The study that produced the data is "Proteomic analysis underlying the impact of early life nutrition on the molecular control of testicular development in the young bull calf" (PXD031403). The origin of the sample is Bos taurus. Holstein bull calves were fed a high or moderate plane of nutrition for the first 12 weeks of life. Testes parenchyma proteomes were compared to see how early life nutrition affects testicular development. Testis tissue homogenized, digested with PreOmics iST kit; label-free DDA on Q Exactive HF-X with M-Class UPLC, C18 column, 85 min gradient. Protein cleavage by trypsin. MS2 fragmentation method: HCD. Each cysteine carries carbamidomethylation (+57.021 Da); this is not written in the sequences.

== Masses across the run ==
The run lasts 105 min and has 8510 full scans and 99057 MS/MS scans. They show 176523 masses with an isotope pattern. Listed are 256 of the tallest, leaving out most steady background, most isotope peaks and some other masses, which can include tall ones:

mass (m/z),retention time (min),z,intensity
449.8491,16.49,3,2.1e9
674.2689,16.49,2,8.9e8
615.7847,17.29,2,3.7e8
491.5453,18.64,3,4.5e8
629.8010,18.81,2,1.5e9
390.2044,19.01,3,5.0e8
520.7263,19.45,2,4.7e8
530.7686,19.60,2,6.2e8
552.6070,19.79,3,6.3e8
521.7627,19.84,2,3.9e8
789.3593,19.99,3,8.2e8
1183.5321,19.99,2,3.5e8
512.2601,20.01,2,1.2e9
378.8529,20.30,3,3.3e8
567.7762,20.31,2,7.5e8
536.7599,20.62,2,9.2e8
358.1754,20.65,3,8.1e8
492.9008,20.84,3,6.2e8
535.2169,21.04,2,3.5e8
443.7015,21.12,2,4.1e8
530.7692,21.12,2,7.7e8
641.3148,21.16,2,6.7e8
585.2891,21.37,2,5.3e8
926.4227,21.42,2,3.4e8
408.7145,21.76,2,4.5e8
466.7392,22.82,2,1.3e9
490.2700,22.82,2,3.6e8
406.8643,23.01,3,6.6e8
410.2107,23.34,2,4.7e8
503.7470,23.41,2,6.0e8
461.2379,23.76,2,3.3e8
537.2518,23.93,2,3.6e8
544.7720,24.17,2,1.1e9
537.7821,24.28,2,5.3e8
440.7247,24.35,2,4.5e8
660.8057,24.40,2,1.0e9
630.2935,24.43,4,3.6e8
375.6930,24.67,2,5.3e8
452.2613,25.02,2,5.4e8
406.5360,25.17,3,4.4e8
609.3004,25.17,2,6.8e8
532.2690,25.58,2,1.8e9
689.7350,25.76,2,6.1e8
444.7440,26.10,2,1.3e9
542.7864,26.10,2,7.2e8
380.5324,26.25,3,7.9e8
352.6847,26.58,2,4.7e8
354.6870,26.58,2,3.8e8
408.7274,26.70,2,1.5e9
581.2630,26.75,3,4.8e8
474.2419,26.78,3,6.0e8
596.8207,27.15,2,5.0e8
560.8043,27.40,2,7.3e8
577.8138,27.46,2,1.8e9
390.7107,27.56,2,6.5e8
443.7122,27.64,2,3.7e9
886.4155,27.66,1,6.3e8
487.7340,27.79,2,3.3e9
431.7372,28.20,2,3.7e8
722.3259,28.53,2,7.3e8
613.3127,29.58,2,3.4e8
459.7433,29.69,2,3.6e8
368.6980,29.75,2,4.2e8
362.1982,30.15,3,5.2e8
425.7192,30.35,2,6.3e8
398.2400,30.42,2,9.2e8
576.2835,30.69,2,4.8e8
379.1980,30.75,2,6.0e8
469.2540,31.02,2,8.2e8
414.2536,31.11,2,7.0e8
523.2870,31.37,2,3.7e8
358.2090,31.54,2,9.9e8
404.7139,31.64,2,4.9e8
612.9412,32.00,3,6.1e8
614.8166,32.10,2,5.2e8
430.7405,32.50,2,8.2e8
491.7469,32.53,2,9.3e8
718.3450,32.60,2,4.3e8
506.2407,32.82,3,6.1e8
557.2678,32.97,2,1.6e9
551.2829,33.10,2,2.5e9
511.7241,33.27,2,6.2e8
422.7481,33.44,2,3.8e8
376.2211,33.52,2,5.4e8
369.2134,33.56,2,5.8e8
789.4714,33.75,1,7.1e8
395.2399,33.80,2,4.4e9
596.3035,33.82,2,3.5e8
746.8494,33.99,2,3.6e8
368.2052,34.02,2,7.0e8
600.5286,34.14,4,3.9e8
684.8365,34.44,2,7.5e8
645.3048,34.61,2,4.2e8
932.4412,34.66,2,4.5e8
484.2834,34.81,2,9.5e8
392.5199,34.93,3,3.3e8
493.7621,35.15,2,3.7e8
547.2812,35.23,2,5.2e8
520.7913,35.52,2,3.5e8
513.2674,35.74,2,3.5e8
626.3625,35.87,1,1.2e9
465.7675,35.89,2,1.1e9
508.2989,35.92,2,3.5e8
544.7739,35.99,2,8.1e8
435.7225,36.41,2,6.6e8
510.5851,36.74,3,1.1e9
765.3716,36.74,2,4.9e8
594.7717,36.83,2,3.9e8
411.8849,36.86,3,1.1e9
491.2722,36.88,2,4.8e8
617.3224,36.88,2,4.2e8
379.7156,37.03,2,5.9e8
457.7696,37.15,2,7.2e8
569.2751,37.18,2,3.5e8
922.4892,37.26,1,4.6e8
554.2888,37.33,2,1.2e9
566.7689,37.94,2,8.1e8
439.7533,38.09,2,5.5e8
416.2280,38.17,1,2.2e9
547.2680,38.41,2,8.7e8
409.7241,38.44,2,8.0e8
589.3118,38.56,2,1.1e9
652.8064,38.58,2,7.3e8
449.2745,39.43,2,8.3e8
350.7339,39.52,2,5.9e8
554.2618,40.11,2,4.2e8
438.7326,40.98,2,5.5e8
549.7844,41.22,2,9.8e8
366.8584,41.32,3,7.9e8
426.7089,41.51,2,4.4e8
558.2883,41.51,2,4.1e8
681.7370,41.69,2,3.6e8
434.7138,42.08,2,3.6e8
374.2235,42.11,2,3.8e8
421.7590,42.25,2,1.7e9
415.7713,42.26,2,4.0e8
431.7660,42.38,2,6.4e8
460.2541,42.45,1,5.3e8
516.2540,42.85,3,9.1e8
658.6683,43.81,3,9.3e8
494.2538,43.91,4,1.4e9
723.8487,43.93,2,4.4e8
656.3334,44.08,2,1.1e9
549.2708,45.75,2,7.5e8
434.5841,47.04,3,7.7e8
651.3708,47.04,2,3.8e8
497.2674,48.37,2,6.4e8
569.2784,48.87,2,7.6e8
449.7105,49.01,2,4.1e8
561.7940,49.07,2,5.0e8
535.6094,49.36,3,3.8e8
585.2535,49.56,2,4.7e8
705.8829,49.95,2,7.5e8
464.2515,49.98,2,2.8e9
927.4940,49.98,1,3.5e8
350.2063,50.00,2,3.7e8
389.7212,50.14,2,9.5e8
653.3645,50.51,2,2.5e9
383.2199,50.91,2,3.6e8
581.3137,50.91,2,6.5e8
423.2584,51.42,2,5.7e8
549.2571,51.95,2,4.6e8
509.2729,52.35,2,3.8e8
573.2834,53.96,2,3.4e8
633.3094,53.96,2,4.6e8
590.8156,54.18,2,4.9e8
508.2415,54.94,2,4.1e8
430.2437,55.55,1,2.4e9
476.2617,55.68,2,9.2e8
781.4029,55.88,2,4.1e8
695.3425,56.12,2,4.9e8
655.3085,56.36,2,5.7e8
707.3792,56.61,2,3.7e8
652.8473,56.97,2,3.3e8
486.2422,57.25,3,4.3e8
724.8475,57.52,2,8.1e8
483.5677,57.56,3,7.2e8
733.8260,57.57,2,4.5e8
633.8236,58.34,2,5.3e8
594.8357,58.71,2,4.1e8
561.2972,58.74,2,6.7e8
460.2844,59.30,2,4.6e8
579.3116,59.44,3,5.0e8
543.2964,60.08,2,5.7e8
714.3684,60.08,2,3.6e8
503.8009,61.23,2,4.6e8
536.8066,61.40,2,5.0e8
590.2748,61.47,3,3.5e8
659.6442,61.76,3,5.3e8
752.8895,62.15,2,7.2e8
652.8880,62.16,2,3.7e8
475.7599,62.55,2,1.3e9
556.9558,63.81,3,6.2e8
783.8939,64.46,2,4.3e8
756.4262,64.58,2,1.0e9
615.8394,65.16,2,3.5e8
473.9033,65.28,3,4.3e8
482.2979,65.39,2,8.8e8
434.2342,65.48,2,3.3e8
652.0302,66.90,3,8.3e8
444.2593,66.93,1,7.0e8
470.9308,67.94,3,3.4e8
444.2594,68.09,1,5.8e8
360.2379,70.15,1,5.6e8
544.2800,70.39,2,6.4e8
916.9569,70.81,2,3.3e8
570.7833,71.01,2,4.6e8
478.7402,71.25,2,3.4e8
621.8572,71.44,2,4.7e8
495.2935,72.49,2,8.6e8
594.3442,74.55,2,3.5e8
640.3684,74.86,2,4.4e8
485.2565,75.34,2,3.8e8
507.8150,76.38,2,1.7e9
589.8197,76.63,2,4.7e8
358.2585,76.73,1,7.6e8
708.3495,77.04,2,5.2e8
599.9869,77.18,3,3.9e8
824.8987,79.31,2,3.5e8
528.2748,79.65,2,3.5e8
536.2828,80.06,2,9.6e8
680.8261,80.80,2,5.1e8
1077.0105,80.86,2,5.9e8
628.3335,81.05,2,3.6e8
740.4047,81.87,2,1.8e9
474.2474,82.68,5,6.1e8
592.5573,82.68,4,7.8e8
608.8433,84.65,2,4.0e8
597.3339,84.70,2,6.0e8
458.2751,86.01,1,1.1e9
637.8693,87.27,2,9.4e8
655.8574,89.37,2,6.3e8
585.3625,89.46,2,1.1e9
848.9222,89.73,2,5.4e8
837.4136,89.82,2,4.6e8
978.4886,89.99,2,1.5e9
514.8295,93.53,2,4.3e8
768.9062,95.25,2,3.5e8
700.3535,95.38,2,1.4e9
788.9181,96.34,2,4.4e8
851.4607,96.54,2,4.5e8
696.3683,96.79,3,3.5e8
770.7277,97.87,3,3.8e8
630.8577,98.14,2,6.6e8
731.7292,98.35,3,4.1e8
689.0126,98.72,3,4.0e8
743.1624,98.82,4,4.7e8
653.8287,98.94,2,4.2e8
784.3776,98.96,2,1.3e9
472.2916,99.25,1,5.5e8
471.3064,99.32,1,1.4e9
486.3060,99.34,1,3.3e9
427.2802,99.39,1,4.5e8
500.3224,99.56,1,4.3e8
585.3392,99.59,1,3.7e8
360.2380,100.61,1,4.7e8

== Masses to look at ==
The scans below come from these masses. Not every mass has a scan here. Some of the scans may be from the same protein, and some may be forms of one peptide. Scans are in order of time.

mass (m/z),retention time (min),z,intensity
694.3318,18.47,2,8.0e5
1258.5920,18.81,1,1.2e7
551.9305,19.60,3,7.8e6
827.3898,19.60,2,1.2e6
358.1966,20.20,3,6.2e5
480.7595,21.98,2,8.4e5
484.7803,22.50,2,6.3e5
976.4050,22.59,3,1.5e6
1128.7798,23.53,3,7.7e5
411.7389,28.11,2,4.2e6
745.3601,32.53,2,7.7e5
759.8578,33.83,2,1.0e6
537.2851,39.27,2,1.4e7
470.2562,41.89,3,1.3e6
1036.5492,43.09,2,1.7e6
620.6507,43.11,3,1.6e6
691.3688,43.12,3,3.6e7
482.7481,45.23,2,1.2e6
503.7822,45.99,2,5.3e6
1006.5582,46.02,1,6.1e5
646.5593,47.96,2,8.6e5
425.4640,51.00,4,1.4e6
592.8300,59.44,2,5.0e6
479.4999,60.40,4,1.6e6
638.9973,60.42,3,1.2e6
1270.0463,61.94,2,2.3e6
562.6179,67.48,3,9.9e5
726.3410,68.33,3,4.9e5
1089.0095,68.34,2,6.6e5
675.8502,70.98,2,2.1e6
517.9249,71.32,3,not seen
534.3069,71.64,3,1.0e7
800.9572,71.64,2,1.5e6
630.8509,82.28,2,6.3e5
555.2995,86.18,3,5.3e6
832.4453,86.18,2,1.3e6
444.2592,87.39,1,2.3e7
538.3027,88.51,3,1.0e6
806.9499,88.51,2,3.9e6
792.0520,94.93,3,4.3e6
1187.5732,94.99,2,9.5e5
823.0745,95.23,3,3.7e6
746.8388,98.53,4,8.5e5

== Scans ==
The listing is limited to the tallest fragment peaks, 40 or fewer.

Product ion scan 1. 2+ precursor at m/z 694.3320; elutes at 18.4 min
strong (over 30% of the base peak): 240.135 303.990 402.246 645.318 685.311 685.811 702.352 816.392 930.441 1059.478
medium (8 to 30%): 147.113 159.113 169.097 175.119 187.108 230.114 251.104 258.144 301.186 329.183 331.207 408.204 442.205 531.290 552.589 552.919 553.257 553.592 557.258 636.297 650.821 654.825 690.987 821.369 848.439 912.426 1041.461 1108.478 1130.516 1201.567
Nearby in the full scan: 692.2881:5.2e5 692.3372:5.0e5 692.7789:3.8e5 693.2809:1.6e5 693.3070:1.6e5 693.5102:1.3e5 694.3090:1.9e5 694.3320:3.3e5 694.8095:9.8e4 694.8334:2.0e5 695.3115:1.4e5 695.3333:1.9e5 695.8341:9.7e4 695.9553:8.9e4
Best match: VSAAENNGNEAGVR (99%)
Protein: Interferon-induced helicase C domain-containing protein 1 (A0A5H2Q774)
Ions assigned: {"a2": 159.113, "b2-H2O": 169.097, "y1": 175.119, "b2": 187.108, "int SAA": 230.114, "b3-H2O": 240.135, "b3": 258.144, "a4": 301.186, "b4": 329.183, "y3": 331.207, "y4": 402.246, "y5": 531.290, "y11-NH3++": 557.258, "parent-NH3++": 685.811, "y7": 702.352, "y8": 816.392, "y9-H2O": 912.426, "y9": 930.441, "y10-H2O": 1041.461, "y10": 1059.478, "y11": 1130.516, "y12": 1201.567}

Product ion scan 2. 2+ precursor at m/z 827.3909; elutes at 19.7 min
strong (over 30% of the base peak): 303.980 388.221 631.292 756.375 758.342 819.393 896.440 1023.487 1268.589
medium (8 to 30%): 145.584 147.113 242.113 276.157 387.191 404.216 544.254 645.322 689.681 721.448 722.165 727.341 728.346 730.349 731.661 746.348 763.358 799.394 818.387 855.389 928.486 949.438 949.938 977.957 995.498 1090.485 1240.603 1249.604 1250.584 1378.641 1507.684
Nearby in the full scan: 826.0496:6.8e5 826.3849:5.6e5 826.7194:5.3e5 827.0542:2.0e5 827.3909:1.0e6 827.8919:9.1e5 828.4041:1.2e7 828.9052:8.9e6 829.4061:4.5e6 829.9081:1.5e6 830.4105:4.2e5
Best match: REAGSEGAPPAPEEEK (90%)
Protein: Hypoxia up-regulated protein 1 (HYOU1, A0A3Q1MJM1)
Ions assigned: {"y1": 147.113, "y2": 276.157, "y3-H2O": 387.191, "y5": 631.292, "a8": 730.349, "b8": 758.342, "y7": 799.394, "parent-H2O++": 818.387, "b9": 855.389, "y8": 896.440, "a11": 995.498, "b11": 1023.487, "b13": 1249.604, "b14": 1378.641, "b15": 1507.684}

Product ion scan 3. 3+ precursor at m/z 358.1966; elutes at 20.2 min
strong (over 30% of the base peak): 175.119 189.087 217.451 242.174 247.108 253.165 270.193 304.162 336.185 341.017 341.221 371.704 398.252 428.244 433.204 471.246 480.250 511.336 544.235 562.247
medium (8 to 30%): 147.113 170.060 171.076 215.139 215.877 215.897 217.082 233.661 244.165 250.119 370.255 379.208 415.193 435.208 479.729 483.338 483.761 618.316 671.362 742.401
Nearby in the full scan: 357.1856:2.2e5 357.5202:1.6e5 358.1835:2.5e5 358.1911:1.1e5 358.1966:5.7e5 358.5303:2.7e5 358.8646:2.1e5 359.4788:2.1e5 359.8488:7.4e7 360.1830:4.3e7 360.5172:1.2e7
Best match: IRQLEEER (99%)
Protein: Myosin-10 (MYH10, Q27991)
Ions assigned: {"y1": 175.119, "b2-NH3": 253.165, "b2": 270.193, "y2": 304.162, "a3": 370.255, "b3": 398.252, "y3-H2O": 415.193, "y3": 433.204, "y7-H2O++": 471.246, "y7++": 480.250, "a4": 483.338, "b4": 511.336, "y4-H2O": 544.235, "y4": 562.247}

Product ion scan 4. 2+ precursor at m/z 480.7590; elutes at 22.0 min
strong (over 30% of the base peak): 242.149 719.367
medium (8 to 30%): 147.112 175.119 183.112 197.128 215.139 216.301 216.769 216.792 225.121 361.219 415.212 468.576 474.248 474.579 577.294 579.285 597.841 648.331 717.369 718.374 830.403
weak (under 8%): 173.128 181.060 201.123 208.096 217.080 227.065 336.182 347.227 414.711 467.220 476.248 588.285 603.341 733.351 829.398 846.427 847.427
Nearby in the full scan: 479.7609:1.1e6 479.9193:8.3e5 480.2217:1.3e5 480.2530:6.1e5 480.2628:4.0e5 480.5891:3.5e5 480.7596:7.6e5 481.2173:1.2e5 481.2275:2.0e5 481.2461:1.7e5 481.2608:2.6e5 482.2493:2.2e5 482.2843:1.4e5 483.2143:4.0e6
Best match: LQAATDSVR (99%)
Protein: Biogenesis of lysosome-related organelles complex 1 subunit 5 (BLOC1S5, A0ABI0NYS5)
Ions assigned: {"y1": 175.119, "int TD": 217.080, "b2-NH3": 225.121, "b2": 242.149, "y3": 361.219, "y8-H2O++": 415.212, "y4": 476.248, "y5": 577.294, "y6": 648.331, "y7": 719.367, "y8-NH3": 830.403, "y8": 847.427}

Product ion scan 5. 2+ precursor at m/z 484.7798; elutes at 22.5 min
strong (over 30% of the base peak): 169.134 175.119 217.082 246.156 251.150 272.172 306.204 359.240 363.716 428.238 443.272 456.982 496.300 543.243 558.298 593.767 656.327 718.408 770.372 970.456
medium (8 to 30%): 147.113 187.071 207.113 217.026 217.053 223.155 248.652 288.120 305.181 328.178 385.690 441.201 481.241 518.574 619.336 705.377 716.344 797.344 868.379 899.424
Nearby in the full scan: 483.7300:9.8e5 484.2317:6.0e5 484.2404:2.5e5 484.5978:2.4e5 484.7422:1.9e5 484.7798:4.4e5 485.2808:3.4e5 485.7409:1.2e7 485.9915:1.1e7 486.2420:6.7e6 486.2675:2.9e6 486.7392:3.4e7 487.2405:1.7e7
Best match: LHVNTVTGK (99%)
Protein: Trans-golgi network protein 2 (F6RJ01)
Ions assigned: {"y1": 147.113, "a2": 223.155, "b2": 251.150, "y3": 305.181, "y8++": 428.238, "y6": 619.336, "y7": 718.408}
Probable co-eluting peptide: DGTRKPVTDAENCHLAR [z=4] - y1 175.119, y2 246.156, y3 359.240, y4 496.300, b5 558.298, y5 656.327, y6 770.372, y8 970.456

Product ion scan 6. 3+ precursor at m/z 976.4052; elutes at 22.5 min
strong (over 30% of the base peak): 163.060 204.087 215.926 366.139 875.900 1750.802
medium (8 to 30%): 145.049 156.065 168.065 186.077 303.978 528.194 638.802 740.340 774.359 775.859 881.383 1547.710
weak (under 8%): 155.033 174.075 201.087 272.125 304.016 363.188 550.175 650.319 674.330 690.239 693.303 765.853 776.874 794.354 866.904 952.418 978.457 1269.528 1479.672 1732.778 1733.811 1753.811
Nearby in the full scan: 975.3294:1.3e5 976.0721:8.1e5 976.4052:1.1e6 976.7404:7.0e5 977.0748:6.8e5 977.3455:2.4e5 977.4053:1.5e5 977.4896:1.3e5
Best match: AEAPLN(HexNAc2Hex6)ASTSDQSEK at M+1 (90%)
Protein: Hypoxia up-regulated protein 1 (HYOU1, A0A3Q1MJM1)
Ions assigned: {"oxonium HexNAc-2H2O": 168.065, "oxonium HexNAc-H2O": 186.077, "b2": 201.087, "oxonium HexNAc": 204.087, "b3": 272.125, "y3": 363.188, "oxonium HexHexNAc": 366.139, "oxonium Hex2HexNAc": 528.194, "y12++": 638.802, "b7-NH3": 650.319, "y13++": 674.330, "y6": 693.303, "Y0++": 774.359, "y7": 794.354, "Y1++": 875.900, "y8": 881.383, "y9": 952.418, "Y0": 1547.710, "Y1": 1750.802}

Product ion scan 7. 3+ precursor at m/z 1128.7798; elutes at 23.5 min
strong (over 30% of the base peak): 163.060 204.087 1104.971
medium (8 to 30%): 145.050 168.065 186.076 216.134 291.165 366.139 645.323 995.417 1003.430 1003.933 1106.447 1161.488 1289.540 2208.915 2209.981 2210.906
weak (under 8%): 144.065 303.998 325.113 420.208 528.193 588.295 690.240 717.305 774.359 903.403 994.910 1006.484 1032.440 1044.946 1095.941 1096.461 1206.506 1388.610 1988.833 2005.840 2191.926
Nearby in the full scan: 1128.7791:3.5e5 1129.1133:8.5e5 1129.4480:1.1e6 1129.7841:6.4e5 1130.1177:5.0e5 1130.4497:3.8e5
Best match: EN(HexNAc2Hex6)GTDTVQEEEEGPAEGSK (90%)
Protein: Hypoxia up-regulated protein 1 (HYOU1, A0A3Q1MJM1)
Ions assigned: {"oxonium HexNAc fragment": 144.065, "oxonium HexNAc-2H2O": 168.065, "oxonium HexNAc-H2O": 186.076, "oxonium HexNAc": 204.087, "y2-H2O": 216.134, "y3": 291.165, "oxonium HexHexNAc": 366.139, "y4": 420.208, "oxonium Hex2HexNAc": 528.193, "y6": 588.295, "y7": 645.323, "b7": 717.305, "y8": 774.359, "y9": 903.403, "Y0++": 1003.430, "Y0++ iso1": 1003.933, "y10": 1032.440, "Y1++": 1104.971, "y11": 1161.488, "Y2++": 1206.506, "y12": 1289.540, "y13": 1388.610, "Y0": 2005.840, "Y1": 2208.915}

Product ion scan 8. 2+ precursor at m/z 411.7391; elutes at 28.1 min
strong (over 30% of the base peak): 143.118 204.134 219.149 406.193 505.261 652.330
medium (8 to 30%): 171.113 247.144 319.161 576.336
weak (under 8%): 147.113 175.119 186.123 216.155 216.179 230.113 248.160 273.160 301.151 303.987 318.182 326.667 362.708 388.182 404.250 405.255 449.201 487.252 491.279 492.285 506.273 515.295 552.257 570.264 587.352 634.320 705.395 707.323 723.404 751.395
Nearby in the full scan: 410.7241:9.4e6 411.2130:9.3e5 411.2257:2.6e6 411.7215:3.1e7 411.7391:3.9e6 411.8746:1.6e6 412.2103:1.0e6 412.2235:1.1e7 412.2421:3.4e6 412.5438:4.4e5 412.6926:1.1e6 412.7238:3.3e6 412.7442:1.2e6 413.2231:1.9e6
Best match: VFTGAVTK (90%)
Protein: Cell division cycle and apoptosis regulator protein 1 (CCAR1, Q17R04)
Ions assigned: {"y1": 147.113, "a2": 219.149, "b2": 247.144, "y2": 248.160, "y6": 576.336, "y7-H2O": 705.395, "y7": 723.404}
Probable co-eluting peptide: AVFVSDGK [z=2] - b2 171.113, y2 204.134, b3 318.182, y3 319.161, y4 406.193, y5 505.261, y6 652.330, y7 751.395

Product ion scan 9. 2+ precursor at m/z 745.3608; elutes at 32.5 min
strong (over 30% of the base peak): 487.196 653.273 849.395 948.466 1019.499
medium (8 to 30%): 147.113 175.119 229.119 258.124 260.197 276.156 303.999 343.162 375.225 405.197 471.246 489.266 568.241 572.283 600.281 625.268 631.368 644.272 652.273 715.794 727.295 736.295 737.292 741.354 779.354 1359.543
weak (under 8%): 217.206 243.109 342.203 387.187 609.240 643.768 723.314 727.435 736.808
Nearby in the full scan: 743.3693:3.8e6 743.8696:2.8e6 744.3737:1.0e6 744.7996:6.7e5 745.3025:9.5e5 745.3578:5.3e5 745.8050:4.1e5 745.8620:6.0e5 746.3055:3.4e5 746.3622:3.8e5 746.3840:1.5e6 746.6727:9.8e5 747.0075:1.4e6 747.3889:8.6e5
Best match: LDNQAVTEEEVSR (99%)
Protein: Cilia- and flagella-associated protein 410 (CFAP410, A0A3Q1N4A9)
Ions assigned: {"y1": 175.119, "b2": 229.119, "b3": 343.162, "y7": 849.395, "y8": 948.466, "y9": 1019.499}

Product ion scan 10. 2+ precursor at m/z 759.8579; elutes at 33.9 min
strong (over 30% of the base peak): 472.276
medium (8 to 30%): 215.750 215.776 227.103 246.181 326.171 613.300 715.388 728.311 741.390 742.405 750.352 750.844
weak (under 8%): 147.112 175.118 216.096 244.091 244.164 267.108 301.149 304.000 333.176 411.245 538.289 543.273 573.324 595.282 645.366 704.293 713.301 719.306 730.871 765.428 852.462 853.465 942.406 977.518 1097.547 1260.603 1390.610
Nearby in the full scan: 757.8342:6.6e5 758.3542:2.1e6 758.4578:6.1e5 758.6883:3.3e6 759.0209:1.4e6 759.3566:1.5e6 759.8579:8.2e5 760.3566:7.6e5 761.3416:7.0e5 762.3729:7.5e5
Best match: KGDYIEAESSYTR (90%)
Protein: Tetratricopeptide repeat protein 1 (TTC1, Q3ZBR5)
Ions assigned: {"y1": 175.118, "b3": 301.149, "y5-H2O": 595.282, "y5": 613.300, "parent-H2O++": 750.844, "y8": 942.406, "y12": 1390.610}

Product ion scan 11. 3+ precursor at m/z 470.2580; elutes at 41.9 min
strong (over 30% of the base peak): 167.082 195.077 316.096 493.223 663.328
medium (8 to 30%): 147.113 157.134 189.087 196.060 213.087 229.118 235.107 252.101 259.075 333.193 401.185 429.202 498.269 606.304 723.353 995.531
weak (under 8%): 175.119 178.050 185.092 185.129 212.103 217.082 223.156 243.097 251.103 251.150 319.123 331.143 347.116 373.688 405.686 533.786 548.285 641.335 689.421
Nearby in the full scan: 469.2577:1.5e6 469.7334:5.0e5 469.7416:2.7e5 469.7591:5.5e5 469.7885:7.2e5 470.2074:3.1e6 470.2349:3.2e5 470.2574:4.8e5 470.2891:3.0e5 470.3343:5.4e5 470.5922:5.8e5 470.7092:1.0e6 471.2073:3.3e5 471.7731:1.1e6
Best match: LAGTAPSGIHLESR (90%)
Protein: Solute carrier family 52, riboflavin transporter, member 3 (SLC52A3, Q5E9R1)
Ions assigned: {"a2": 157.134, "y1": 175.119, "b2": 185.129, "y9++": 498.269, "y10++": 533.786, "y5": 641.335, "y9": 995.531}

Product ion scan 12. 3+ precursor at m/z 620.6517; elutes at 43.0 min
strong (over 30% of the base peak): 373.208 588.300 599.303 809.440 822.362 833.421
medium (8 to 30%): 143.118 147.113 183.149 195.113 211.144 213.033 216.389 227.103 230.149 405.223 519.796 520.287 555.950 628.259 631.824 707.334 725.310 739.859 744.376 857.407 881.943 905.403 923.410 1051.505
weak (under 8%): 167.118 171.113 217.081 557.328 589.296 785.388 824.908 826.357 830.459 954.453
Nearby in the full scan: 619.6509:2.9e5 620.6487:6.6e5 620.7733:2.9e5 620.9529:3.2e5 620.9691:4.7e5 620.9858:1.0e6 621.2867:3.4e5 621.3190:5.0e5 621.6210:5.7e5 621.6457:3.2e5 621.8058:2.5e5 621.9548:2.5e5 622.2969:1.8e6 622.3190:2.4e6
Best match: PPPGQTEDTKPIPEPEK (99%)
Protein: Hypoxia up-regulated protein 1 (HYOU1, A0A3Q1MJM1)
Ions assigned: {"y1": 147.113, "a2": 167.118, "int PI-CO": 183.149, "b2": 195.113, "int PI": 211.144, "int DT": 217.081, "int PE": 227.103, "int TK": 230.149, "y3": 373.208, "y7++": 405.223, "y9++": 519.796, "y15+++": 555.950, "y16+++": 588.300, "y5": 599.303, "int PGQTED": 628.259, "b7": 707.334, "b14++": 744.376, "y7": 809.440, "b8": 822.362, "y15-NH3++": 824.908, "y15++": 833.421, "y16++": 881.943, "b9-H2O": 905.403, "b9": 923.410, "b10": 1051.505}

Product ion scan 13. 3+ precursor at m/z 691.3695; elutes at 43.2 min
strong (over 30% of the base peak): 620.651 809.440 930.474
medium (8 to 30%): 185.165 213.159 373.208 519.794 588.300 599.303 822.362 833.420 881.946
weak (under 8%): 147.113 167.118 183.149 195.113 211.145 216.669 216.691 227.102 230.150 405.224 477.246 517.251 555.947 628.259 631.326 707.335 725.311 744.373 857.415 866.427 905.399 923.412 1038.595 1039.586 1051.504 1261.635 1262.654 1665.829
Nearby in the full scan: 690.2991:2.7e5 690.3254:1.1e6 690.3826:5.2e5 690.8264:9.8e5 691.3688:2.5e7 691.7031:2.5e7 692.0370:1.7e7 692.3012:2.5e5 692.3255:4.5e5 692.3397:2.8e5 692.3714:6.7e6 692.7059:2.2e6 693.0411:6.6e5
Relative to scan 12, this peptide measures about 212.15 Da heavier. The two peak together, so the shorter may have broken off the longer in the ion source. Recurring here: that scan's y3, y5, y7, y7++, y9++, y15++, y16++ and y16+++.
Best match: VIPPPGQTEDTKPIPEPEK (90%)
Protein: Hypoxia up-regulated protein 1 (HYOU1, A0A3Q1MJM1)
Ions assigned: {"y1": 147.113, "int PP-CO": 167.118, "int IP-CO": 183.149, "a2": 185.165, "int PP": 195.113, "int IP": 211.145, "b2": 213.159, "int PE": 227.102, "int TK": 230.150, "y3": 373.208, "y7++": 405.224, "int PPPGQ": 477.246, "y9++": 519.794, "y16+++": 588.300, "y5": 599.303, "y17+++": 620.651, "int PGQTED": 628.259, "y7": 809.440, "y15++": 833.420, "y16++": 881.946, "y17++": 930.474, "y15": 1665.829}

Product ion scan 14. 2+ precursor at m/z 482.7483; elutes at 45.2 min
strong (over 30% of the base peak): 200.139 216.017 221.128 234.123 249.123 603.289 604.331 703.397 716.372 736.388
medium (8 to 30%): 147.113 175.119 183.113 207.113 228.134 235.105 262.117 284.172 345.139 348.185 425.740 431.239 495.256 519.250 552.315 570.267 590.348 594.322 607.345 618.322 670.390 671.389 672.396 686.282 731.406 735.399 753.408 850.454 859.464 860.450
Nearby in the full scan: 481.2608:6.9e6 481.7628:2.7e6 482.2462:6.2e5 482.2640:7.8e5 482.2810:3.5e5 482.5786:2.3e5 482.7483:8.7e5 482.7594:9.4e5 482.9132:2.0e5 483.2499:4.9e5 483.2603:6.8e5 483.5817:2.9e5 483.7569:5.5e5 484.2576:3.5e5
Best match: TFIGDFHK (99%)
Protein: Synapse-associated protein 1 (SYAP1, G5E547)
Ions assigned: {"y1": 147.113, "a2": 221.128, "b2": 249.123, "y2": 284.172, "y3": 431.239, "y5": 603.289, "y6": 716.372}

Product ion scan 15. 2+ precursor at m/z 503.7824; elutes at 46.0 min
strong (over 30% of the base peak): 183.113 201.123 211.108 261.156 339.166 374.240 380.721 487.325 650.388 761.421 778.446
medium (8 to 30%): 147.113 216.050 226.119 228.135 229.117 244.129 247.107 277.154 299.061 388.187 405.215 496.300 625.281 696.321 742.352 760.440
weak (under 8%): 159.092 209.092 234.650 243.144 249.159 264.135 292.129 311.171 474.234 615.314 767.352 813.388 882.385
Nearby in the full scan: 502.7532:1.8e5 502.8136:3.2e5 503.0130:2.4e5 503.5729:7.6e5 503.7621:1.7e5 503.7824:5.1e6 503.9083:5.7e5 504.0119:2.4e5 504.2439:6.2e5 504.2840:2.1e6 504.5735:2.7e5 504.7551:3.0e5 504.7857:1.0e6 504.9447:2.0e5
Best match: EVQYLLNK (99%)
Protein: Hypoxia up-regulated protein 1 (HYOU1, A0A3Q1MJM1)
Ions assigned: {"y1": 147.113, "a2": 201.123, "b2-H2O": 211.108, "int VQ": 228.135, "b2": 229.117, "y2-H2O": 243.144, "y2-NH3": 244.129, "int YL-CO": 249.159, "y2": 261.156, "int QY-CO": 264.135, "int YL": 277.154, "int QY": 292.129, "b3-H2O": 339.166, "y3": 374.240, "int QYL": 405.215, "y4": 487.325, "b5-H2O": 615.314, "y5": 650.388, "y6-NH3": 761.421, "y6": 778.446}

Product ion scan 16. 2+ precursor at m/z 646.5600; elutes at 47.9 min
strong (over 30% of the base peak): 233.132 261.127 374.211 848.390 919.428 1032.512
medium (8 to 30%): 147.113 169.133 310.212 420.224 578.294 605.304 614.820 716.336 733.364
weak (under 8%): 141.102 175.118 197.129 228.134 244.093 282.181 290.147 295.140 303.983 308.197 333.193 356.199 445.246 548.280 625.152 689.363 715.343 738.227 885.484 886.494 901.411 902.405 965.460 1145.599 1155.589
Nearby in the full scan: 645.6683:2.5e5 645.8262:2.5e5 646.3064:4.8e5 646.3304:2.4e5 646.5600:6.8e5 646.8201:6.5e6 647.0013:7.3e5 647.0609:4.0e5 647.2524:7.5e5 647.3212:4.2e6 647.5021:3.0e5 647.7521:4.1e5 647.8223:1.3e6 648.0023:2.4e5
Best match: none found

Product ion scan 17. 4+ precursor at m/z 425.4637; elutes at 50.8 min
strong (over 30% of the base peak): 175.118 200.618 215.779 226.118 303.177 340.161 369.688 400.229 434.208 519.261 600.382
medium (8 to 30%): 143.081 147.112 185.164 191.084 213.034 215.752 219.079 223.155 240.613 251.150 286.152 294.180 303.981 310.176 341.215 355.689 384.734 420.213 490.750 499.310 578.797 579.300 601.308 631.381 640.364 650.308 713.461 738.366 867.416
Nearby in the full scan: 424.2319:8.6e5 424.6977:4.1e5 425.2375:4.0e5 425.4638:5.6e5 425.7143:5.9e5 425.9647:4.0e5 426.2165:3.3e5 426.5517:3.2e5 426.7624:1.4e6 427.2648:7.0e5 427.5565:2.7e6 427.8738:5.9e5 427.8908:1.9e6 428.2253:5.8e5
Best match: ARFPEHELGFDPQR (99%)
Protein: Hypoxia up-regulated protein 1 (HYOU1, A0A3Q1MJM1)
Ions assigned: {"y1": 175.118, "y3++": 200.618, "int PQ": 226.118, "y2-NH3": 286.152, "y2": 303.177, "b6++": 369.688, "y3": 400.229, "b7++": 434.208, "b8++": 490.750, "b9++": 519.261, "b5": 601.308, "b11++": 650.308, "b6": 738.366, "b7": 867.416}

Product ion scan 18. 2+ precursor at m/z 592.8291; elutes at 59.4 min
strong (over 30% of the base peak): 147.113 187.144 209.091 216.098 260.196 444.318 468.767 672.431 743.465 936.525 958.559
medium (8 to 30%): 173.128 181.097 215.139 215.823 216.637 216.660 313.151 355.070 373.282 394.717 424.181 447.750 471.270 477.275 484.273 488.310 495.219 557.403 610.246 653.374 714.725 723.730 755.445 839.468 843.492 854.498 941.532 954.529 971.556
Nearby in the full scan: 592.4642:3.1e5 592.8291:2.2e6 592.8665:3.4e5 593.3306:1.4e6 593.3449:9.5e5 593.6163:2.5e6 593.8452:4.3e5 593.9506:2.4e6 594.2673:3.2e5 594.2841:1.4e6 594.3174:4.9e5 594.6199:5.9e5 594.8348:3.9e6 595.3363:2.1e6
Best match: EPSQADIALLK (99%)
Protein: Plasminogen (PLG, P06868)
Ions assigned: {"y1": 147.113, "b2-H2O": 209.091, "int SQ": 216.098, "y2": 260.196, "int PSQ": 313.151, "y3": 373.282, "b4-H2O": 424.181, "y4": 444.318, "y9-NH3++": 471.270, "b5-H2O": 495.219, "y5": 557.403, "b6-H2O": 610.246, "y6": 672.431, "y7": 743.465, "y8-NH3": 854.498, "y9-NH3": 941.532, "y9": 958.559}

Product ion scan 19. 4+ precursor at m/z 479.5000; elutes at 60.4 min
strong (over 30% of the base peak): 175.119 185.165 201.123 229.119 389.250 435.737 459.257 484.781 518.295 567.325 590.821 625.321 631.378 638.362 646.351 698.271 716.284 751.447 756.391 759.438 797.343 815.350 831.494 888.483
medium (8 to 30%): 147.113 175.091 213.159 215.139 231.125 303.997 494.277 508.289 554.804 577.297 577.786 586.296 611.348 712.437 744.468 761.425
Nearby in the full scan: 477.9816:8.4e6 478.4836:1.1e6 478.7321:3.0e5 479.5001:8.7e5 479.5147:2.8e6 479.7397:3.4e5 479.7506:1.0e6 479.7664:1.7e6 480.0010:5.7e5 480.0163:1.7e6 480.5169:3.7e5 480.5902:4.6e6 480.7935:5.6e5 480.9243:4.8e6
Best match: EERGDEVLVELAENGKK (90%)
Protein: Myosin-10 (MYH10, Q27991)
Ions assigned: {"y1": 147.113, "y8-H2O++": 435.737, "y9++": 494.277, "y6": 646.351, "b6-H2O": 698.271, "b6": 716.284, "y7": 759.438, "b7-H2O": 797.343, "b7": 815.350, "y8": 888.483}
Probable co-eluting peptide: KHLEINPDHSIIETLR [z=4] - y1 175.119, y3 389.250, b4 508.289, y4 518.295, y5 631.378, y7 831.494

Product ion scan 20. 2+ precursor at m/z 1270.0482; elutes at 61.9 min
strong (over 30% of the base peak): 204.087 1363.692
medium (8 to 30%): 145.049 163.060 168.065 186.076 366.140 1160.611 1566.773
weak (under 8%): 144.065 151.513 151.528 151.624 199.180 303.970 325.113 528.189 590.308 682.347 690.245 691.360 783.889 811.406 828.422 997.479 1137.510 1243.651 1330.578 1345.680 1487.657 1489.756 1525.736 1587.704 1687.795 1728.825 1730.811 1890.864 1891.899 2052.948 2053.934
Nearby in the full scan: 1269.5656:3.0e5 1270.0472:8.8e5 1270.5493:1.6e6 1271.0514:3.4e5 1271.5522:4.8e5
Best match: IIN(HexNAc2Hex6)ETWAWK (90%)
Protein: Hypoxia up-regulated protein 1 (HYOU1, A0A3Q1MJM1)
Ions assigned: {"oxonium HexNAc fragment": 144.065, "oxonium HexNAc-2H2O": 168.065, "oxonium HexNAc-H2O": 186.076, "a2": 199.180, "oxonium HexNAc": 204.087, "oxonium HexHexNAc": 366.140, "oxonium Hex2HexNAc": 528.189, "y4": 590.308, "Y1++": 682.347, "y5": 691.360, "Y2++": 783.889, "b7-NH3": 811.406, "b7": 828.422, "b8-NH3": 997.479, "Y0": 1160.611, "Y1": 1363.692, "Y2": 1566.773, "Y3": 1728.825, "Y4": 1890.864, "Y5": 2052.948, "Y5 iso1": 2053.934}

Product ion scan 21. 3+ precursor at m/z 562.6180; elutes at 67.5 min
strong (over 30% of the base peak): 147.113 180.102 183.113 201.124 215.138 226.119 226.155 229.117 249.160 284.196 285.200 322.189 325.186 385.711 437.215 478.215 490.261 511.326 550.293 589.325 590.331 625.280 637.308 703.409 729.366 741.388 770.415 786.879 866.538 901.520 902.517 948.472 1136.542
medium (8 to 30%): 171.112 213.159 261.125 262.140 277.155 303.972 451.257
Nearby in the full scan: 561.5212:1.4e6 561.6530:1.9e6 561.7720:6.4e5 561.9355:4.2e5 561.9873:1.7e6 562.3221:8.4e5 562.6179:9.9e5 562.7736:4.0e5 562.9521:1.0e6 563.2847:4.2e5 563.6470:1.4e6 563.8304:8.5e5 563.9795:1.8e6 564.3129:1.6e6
Best match: LDAIHPTEAIFSEDK (99%)
Protein: HMG box transcription factor BBX (BBX, F1MYS0)
Ions assigned: {"y1": 147.113, "a2": 201.124, "b2": 229.117, "y2": 262.140, "int AIH": 322.189, "int DAIH": 437.215, "y4": 478.215, "b5": 550.293, "y5": 625.280, "y11++": 637.308, "y13++": 729.366, "y14++": 786.879, "b9": 948.472, "y10": 1136.542}

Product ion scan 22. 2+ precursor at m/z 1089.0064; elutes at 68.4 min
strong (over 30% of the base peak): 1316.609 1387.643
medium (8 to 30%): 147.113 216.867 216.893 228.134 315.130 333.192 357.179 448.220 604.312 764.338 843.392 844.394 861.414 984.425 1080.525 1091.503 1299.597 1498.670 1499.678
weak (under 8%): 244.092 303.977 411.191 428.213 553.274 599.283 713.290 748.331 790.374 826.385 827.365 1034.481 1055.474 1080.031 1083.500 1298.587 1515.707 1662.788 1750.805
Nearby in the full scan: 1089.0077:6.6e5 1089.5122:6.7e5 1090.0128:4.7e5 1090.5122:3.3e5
Best match: LNEASFQAPQGGNVCGVDWK (99%)
Protein: Synaptophysin like 1 (SYPL1, A0A3S5ZPC1)
Ions assigned: {"y1": 147.113, "b2": 228.134, "int NE": 244.092, "int NEA": 315.130, "y2": 333.192, "b3": 357.179, "b4-NH3": 411.191, "b4": 428.213, "y3": 448.220, "int PQGGNV": 553.274, "y5": 604.312, "y6": 764.338, "b7": 790.374, "b8-H2O": 843.392, "b8-NH3": 844.394, "b8": 861.414, "y9": 1034.481, "y10": 1091.503, "y12-H2O": 1298.587, "y12-NH3": 1299.597, "y12": 1316.609, "y13": 1387.643, "y14-NH3": 1498.670, "y14-NH3 iso1": 1499.678, "y14": 1515.707, "y15": 1662.788}

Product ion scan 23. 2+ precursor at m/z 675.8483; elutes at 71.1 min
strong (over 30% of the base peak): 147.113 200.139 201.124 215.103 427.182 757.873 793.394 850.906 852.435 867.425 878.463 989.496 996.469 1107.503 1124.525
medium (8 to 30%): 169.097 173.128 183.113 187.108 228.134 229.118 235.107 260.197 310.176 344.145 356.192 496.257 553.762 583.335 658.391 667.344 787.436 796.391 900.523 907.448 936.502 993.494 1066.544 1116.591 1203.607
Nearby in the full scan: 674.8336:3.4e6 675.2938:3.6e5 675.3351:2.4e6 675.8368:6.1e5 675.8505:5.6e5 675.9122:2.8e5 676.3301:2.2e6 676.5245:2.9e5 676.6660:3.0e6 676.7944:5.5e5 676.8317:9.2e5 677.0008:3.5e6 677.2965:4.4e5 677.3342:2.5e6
Best match: FSSELEQIELR (90%)
Protein: Translation machinery-associated protein 16 (TMA16, Q3T071)
Ions assigned: {"b2": 235.107, "y5": 658.391, "parent-NH3++": 667.344, "y6": 787.436, "y7": 900.523, "y9": 1116.591, "y10": 1203.607}

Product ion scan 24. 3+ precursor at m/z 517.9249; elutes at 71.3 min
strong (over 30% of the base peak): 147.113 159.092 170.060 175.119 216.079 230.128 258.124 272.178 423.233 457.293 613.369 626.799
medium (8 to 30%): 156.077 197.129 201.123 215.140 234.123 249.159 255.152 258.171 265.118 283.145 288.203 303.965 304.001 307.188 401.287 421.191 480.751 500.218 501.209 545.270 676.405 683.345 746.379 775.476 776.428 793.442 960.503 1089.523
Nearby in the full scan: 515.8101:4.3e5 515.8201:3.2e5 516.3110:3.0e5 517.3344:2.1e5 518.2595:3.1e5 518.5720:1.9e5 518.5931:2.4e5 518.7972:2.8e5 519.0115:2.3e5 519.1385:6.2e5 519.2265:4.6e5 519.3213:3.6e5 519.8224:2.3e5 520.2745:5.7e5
Best match: WIYEDVERQWK (99%)
Protein: Calumenin (CALU, A0A3Q1NC75)
Ions assigned: {"y1": 147.113, "imm(W)": 159.092, "a2": 272.178, "y6++": 423.233, "y7++": 480.751, "y8++": 545.270, "y9++": 626.799, "y10++": 683.345, "y7": 960.503, "y8": 1089.523}

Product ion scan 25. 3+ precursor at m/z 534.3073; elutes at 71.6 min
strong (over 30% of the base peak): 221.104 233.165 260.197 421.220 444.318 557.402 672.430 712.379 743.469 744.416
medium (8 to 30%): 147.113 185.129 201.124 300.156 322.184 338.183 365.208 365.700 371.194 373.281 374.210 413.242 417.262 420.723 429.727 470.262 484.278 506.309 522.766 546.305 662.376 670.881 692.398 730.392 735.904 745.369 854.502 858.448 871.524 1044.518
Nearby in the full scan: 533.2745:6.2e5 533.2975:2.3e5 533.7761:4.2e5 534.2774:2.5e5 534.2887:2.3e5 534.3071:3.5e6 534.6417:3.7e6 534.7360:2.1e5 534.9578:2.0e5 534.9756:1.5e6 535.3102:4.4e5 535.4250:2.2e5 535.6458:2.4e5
Compared with scan 18, this peptide measures about 416.26 Da heavier. Recurring here: scan 18's y1, y2, y3, y4, y5, y6 and y7.
Best match: LFREPSQADIALLK (99%)
Protein: Plasminogen (PLG, P06868)
Ions assigned: {"y1": 147.113, "int IA": 185.129, "a2": 233.165, "y2": 260.197, "int ADI": 300.156, "b5++": 322.184, "b6++": 365.700, "int ADIA": 371.194, "y3": 373.281, "int DIAL": 413.242, "b3": 417.262, "b7-H2O++": 420.723, "b7-NH3++": 421.220, "b7++": 429.727, "y4": 444.318, "b9++": 522.766, "b4": 546.305, "y5": 557.402, "y12-NH3++": 662.376, "y12++": 670.881, "y6": 672.430, "b6-H2O": 712.379, "b6": 730.392, "y13-NH3++": 735.904, "y7": 743.469, "y13++": 744.416, "y8-NH3": 854.502, "b7": 858.448, "y8": 871.524, "b9": 1044.518}

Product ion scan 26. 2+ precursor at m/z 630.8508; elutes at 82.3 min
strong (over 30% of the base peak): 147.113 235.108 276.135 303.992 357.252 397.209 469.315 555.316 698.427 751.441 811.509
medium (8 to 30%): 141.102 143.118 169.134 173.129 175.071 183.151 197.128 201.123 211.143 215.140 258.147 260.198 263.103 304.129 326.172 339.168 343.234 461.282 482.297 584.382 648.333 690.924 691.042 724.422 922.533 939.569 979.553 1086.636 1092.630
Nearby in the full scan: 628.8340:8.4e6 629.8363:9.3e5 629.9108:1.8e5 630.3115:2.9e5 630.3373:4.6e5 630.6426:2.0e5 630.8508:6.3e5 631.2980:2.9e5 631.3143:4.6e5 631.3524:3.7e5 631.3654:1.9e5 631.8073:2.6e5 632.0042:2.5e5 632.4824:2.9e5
Best match: SSFQLNLNPLK (99%)
Protein: Synaptophysin like 1 (SYPL1, A0A3S5ZPC1)
Ions assigned: {"y1": 147.113, "b2": 175.071, "y2": 260.198, "b3-H2O": 304.129, "y3": 357.252, "y5": 584.382, "y6": 698.427, "y7": 811.509, "y8-NH3": 922.533, "y8": 939.569, "y9": 1086.636}

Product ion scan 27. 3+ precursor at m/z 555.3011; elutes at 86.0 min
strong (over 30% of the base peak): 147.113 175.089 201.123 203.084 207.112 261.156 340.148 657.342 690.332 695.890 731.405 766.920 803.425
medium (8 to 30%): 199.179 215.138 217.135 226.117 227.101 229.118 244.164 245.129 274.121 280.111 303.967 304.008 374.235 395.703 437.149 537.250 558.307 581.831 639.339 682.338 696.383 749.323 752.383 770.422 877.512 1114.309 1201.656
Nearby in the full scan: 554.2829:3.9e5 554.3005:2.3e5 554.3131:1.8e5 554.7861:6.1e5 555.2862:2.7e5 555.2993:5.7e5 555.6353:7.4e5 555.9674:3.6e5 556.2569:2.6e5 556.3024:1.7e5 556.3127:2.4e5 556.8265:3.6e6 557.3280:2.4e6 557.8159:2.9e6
Relative to scan 15, the neutral mass is about 657.33 Da heavier. Shared peaks include scan 15's y1, y2 and y3.
Best match: MAALDREVQYLLNK (99%)
Protein: Hypoxia up-regulated protein 1 (HYOU1, A0A3Q1MJM1)
Ions assigned: {"y1": 147.113, "a2": 175.089, "int LD-CO": 201.123, "b2": 203.084, "int LD": 229.118, "y4++": 244.164, "y2": 261.156, "b3": 274.121, "y3": 374.235, "y9++": 581.831, "y10++": 639.339, "y11++": 695.890, "y12++": 731.405, "y13++": 766.920, "y7": 877.512}

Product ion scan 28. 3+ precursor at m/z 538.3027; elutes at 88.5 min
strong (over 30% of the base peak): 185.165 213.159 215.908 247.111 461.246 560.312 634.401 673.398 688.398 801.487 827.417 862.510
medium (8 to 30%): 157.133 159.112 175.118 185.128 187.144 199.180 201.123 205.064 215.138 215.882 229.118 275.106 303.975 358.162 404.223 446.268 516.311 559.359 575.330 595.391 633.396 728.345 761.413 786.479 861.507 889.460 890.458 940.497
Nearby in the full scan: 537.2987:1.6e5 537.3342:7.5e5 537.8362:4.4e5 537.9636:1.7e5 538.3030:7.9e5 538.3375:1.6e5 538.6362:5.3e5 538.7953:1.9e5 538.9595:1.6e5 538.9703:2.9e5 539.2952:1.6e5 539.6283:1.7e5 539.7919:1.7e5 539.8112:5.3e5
Best match: LDEIEQVILVGGATR (99%)
Protein: Hypoxia up-regulated protein 1 (HYOU1, A0A3Q1MJM1)
Ions assigned: {"y1": 175.118, "a2": 201.123, "b2": 229.118, "b3": 358.162, "y4": 404.223, "y5": 461.246, "y6": 560.312, "y7": 673.398, "b6": 728.345, "y8": 786.479, "b7": 827.417, "b8": 940.497}

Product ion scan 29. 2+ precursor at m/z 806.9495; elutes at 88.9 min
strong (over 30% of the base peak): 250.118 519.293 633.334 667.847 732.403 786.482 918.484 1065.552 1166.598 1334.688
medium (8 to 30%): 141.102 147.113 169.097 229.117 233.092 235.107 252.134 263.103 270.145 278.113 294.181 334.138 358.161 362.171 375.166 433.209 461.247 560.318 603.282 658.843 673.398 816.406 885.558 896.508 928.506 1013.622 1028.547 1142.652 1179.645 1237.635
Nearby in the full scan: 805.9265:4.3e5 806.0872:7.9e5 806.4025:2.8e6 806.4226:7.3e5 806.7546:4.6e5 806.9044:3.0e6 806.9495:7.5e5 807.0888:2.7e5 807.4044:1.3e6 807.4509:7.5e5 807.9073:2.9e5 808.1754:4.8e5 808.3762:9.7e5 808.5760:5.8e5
The same neutral mass as scan 28, at another charge and at about the same time. The peaks in common include that scan's b2, b3, y5, y6, y7 and y8.
Best match: LDEIEQVILVGGATR (99%)
Protein: Hypoxia up-regulated protein 1 (HYOU1, A0A3Q1MJM1)
Ions assigned: {"b2": 229.117, "b3": 358.161, "y5": 461.247, "y6": 560.318, "y7": 673.398, "y8": 786.482, "y9": 885.558, "y10": 1013.622, "y11": 1142.652}
Probable co-eluting peptide: NYPATFWVNPQFK [z=2] - y1 147.113, b2 278.113, y2 294.181, b3 375.166, y4 519.293, y5 633.334, y6 732.403, y7 918.484, y8 1065.552, y9 1166.598, y10 1237.635, y11 1334.688

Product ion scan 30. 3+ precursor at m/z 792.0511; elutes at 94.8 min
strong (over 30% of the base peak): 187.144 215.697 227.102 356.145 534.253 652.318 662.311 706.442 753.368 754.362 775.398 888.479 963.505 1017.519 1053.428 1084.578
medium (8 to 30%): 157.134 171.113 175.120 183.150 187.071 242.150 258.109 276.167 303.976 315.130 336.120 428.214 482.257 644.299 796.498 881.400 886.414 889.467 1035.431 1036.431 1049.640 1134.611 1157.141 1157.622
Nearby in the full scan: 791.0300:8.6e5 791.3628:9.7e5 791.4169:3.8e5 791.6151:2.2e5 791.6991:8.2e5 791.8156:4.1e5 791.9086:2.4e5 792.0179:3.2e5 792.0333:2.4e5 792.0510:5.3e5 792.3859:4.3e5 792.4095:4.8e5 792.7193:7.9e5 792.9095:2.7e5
Best match: DAAGLESQLQDTQELLQEETR (99%)
Protein: Myosin-10 (MYH10, Q27991)
Ions assigned: {"y1": 175.120, "b2": 187.071, "int AGL": 242.150, "b3": 258.109, "y2": 276.167, "b4": 315.130, "b5": 428.214, "y4": 534.253, "y5": 662.311, "y6": 775.398, "y7": 888.479, "y8": 1017.519}

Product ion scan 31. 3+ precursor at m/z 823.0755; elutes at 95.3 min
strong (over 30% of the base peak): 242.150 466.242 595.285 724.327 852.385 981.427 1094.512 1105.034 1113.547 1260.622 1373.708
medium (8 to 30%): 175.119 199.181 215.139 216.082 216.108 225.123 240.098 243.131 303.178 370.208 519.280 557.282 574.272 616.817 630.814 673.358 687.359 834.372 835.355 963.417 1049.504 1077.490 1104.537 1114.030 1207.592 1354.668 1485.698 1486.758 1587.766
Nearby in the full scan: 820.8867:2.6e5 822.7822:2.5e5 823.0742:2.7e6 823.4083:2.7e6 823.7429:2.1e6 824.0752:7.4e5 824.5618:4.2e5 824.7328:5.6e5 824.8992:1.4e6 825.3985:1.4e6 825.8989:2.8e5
Best match: LQQLFNHTMFILEQEEYQR (99%)
Protein: Myosin-10 (MYH10, Q27991)
Ions assigned: {"y1": 175.119, "b2-NH3": 225.123, "b2": 242.150, "y2": 303.178, "b3": 370.208, "y3": 466.242, "b9++": 557.282, "y4": 595.285, "b10++": 630.814, "b11++": 687.359, "y5": 724.327, "y6-H2O": 834.372, "y6-NH3": 835.355, "y6": 852.385, "y7-H2O": 963.417, "y7": 981.427, "y16++": 1049.504, "y8-NH3": 1077.490, "y8": 1094.512, "y17-H2O++": 1104.537, "y17-NH3++": 1105.034, "b9": 1113.547, "y9": 1207.592, "b10": 1260.622, "y10": 1354.668, "b11": 1373.708, "y11": 1485.698}

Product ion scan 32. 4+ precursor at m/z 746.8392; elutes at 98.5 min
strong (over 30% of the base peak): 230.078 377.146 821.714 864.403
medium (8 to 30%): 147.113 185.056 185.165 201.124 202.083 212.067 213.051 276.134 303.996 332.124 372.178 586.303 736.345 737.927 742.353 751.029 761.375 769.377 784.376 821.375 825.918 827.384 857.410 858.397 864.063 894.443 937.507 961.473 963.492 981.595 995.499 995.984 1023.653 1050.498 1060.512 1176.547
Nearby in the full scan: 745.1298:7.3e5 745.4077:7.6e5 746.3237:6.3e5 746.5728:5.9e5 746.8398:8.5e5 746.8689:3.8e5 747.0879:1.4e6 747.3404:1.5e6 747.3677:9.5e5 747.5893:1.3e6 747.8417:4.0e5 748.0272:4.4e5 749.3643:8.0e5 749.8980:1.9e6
Best match: DNFQETMEAMHIMGFSHEEILSM(ox)LK (50%); DNFQETMEAMHIM(ox)GFSHEEILSMLK (35%); another sequence or form (15%)
The site of the modification is ambiguous.
Protein: Myosin-10 (MYH10, Q27991)
Ions assigned under the best match: {"y1": 147.113, "a2": 202.083, "b2-H2O": 212.067, "b2-NH3": 213.051, "b2": 230.078, "int EEI": 372.178, "b3": 377.146, "y13++": 769.377, "y20+++": 784.376, "y14++": 825.918, "y21+++": 827.384, "y15++": 894.443}

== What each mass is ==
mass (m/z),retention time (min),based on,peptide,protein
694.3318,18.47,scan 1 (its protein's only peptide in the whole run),VSAAENNGNEAGVR,Interferon-induced helicase C domain-containing protein 1 (A0A5H2Q774) (rests on one peptide)
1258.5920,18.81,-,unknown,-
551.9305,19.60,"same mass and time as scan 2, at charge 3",REAGSEGAPPAPEEEK,HYOU1
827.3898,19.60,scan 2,REAGSEGAPPAPEEEK,HYOU1
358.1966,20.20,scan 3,IRQLEEER,MYH10
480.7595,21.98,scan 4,LQAATDSVR,BLOC1S5
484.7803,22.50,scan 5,LHVNTVTGK,Trans-golgi network protein 2 (F6RJ01)
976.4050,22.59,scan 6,AEAPLN(HexNAc2Hex6)ASTSDQSEK at M+1,HYOU1
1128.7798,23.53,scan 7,EN(HexNAc2Hex6)GTDTVQEEEEGPAEGSK,HYOU1
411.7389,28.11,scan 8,VFTGAVTK,CCAR1
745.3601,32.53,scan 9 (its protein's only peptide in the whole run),LDNQAVTEEEVSR,CFAP410 (rests on one peptide)
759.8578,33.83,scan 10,KGDYIEAESSYTR,TTC1
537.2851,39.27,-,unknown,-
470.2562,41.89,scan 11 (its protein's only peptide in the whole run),LAGTAPSGIHLESR,SLC52A3 (rests on one peptide)
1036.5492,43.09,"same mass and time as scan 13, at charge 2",VIPPPGQTEDTKPIPEPEK,HYOU1
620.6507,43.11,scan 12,PPPGQTEDTKPIPEPEK,HYOU1
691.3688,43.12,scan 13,VIPPPGQTEDTKPIPEPEK,HYOU1
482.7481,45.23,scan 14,TFIGDFHK,SYAP1
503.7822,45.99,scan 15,EVQYLLNK,HYOU1
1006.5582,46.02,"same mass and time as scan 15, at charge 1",EVQYLLNK,HYOU1
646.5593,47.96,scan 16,unknown,-
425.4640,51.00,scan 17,ARFPEHELGFDPQR,HYOU1
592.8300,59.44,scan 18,EPSQADIALLK,PLG
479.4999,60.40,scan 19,EERGDEVLVELAENGKK,MYH10
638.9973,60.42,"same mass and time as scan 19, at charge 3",EERGDEVLVELAENGKK,MYH10
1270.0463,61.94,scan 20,IIN(HexNAc2Hex6)ETWAWK,HYOU1
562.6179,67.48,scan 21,LDAIHPTEAIFSEDK,BBX
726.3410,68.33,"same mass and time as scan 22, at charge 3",LNEASFQAPQGGNVCGVDWK,SYPL1
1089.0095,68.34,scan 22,LNEASFQAPQGGNVCGVDWK,SYPL1
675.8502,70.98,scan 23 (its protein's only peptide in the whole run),FSSELEQIELR,TMA16 (rests on one peptide)
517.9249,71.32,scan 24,WIYEDVERQWK,CALU
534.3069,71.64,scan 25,LFREPSQADIALLK,PLG
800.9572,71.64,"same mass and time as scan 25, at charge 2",LFREPSQADIALLK,PLG
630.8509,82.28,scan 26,SSFQLNLNPLK,SYPL1
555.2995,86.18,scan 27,MAALDREVQYLLNK,HYOU1
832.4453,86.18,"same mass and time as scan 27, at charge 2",MAALDREVQYLLNK,HYOU1
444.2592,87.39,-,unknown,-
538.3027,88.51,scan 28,LDEIEQVILVGGATR,HYOU1
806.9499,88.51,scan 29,LDEIEQVILVGGATR,HYOU1
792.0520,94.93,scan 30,DAAGLESQLQDTQELLQEETR,MYH10
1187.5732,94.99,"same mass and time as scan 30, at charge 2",DAAGLESQLQDTQELLQEETR,MYH10
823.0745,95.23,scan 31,LQQLFNHTMFILEQEEYQR,MYH10
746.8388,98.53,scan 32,DNFQETMEAMHIMGFSHEEILSM(ox)LK (site uncertain),MYH10

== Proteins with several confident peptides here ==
- Scans 2, 6, 7, 12, 13, 15, 17, 20, 27, 28 and 29: 10 peptides of Hypoxia up-regulated protein 1 (HYOU1, A0A3Q1MJM1). These scans cover residues 165-178, 421-435, 642-660, 717-732, 907-915, 942-955 and 973-1006 of its 1049 residues.
- Scans 3, 19, 30, 31 and 32: 5 peptides of Myosin-10 (MYH10, Q27991). These scans cover residues 52-68, 324-348, 483-501, 1309-1329 and 1338-1345 of its 1976 residues.
- Scans 18 and 25: 2 peptides of Plasminogen (PLG, P06868). These scans cover residues 659-672 of its 812 residues.
- Scans 22 and 26: 2 peptides of Synaptophysin like 1 (SYPL1, A0A3S5ZPC1). These scans cover residues 61-71 and 124-143 of its 297 residues.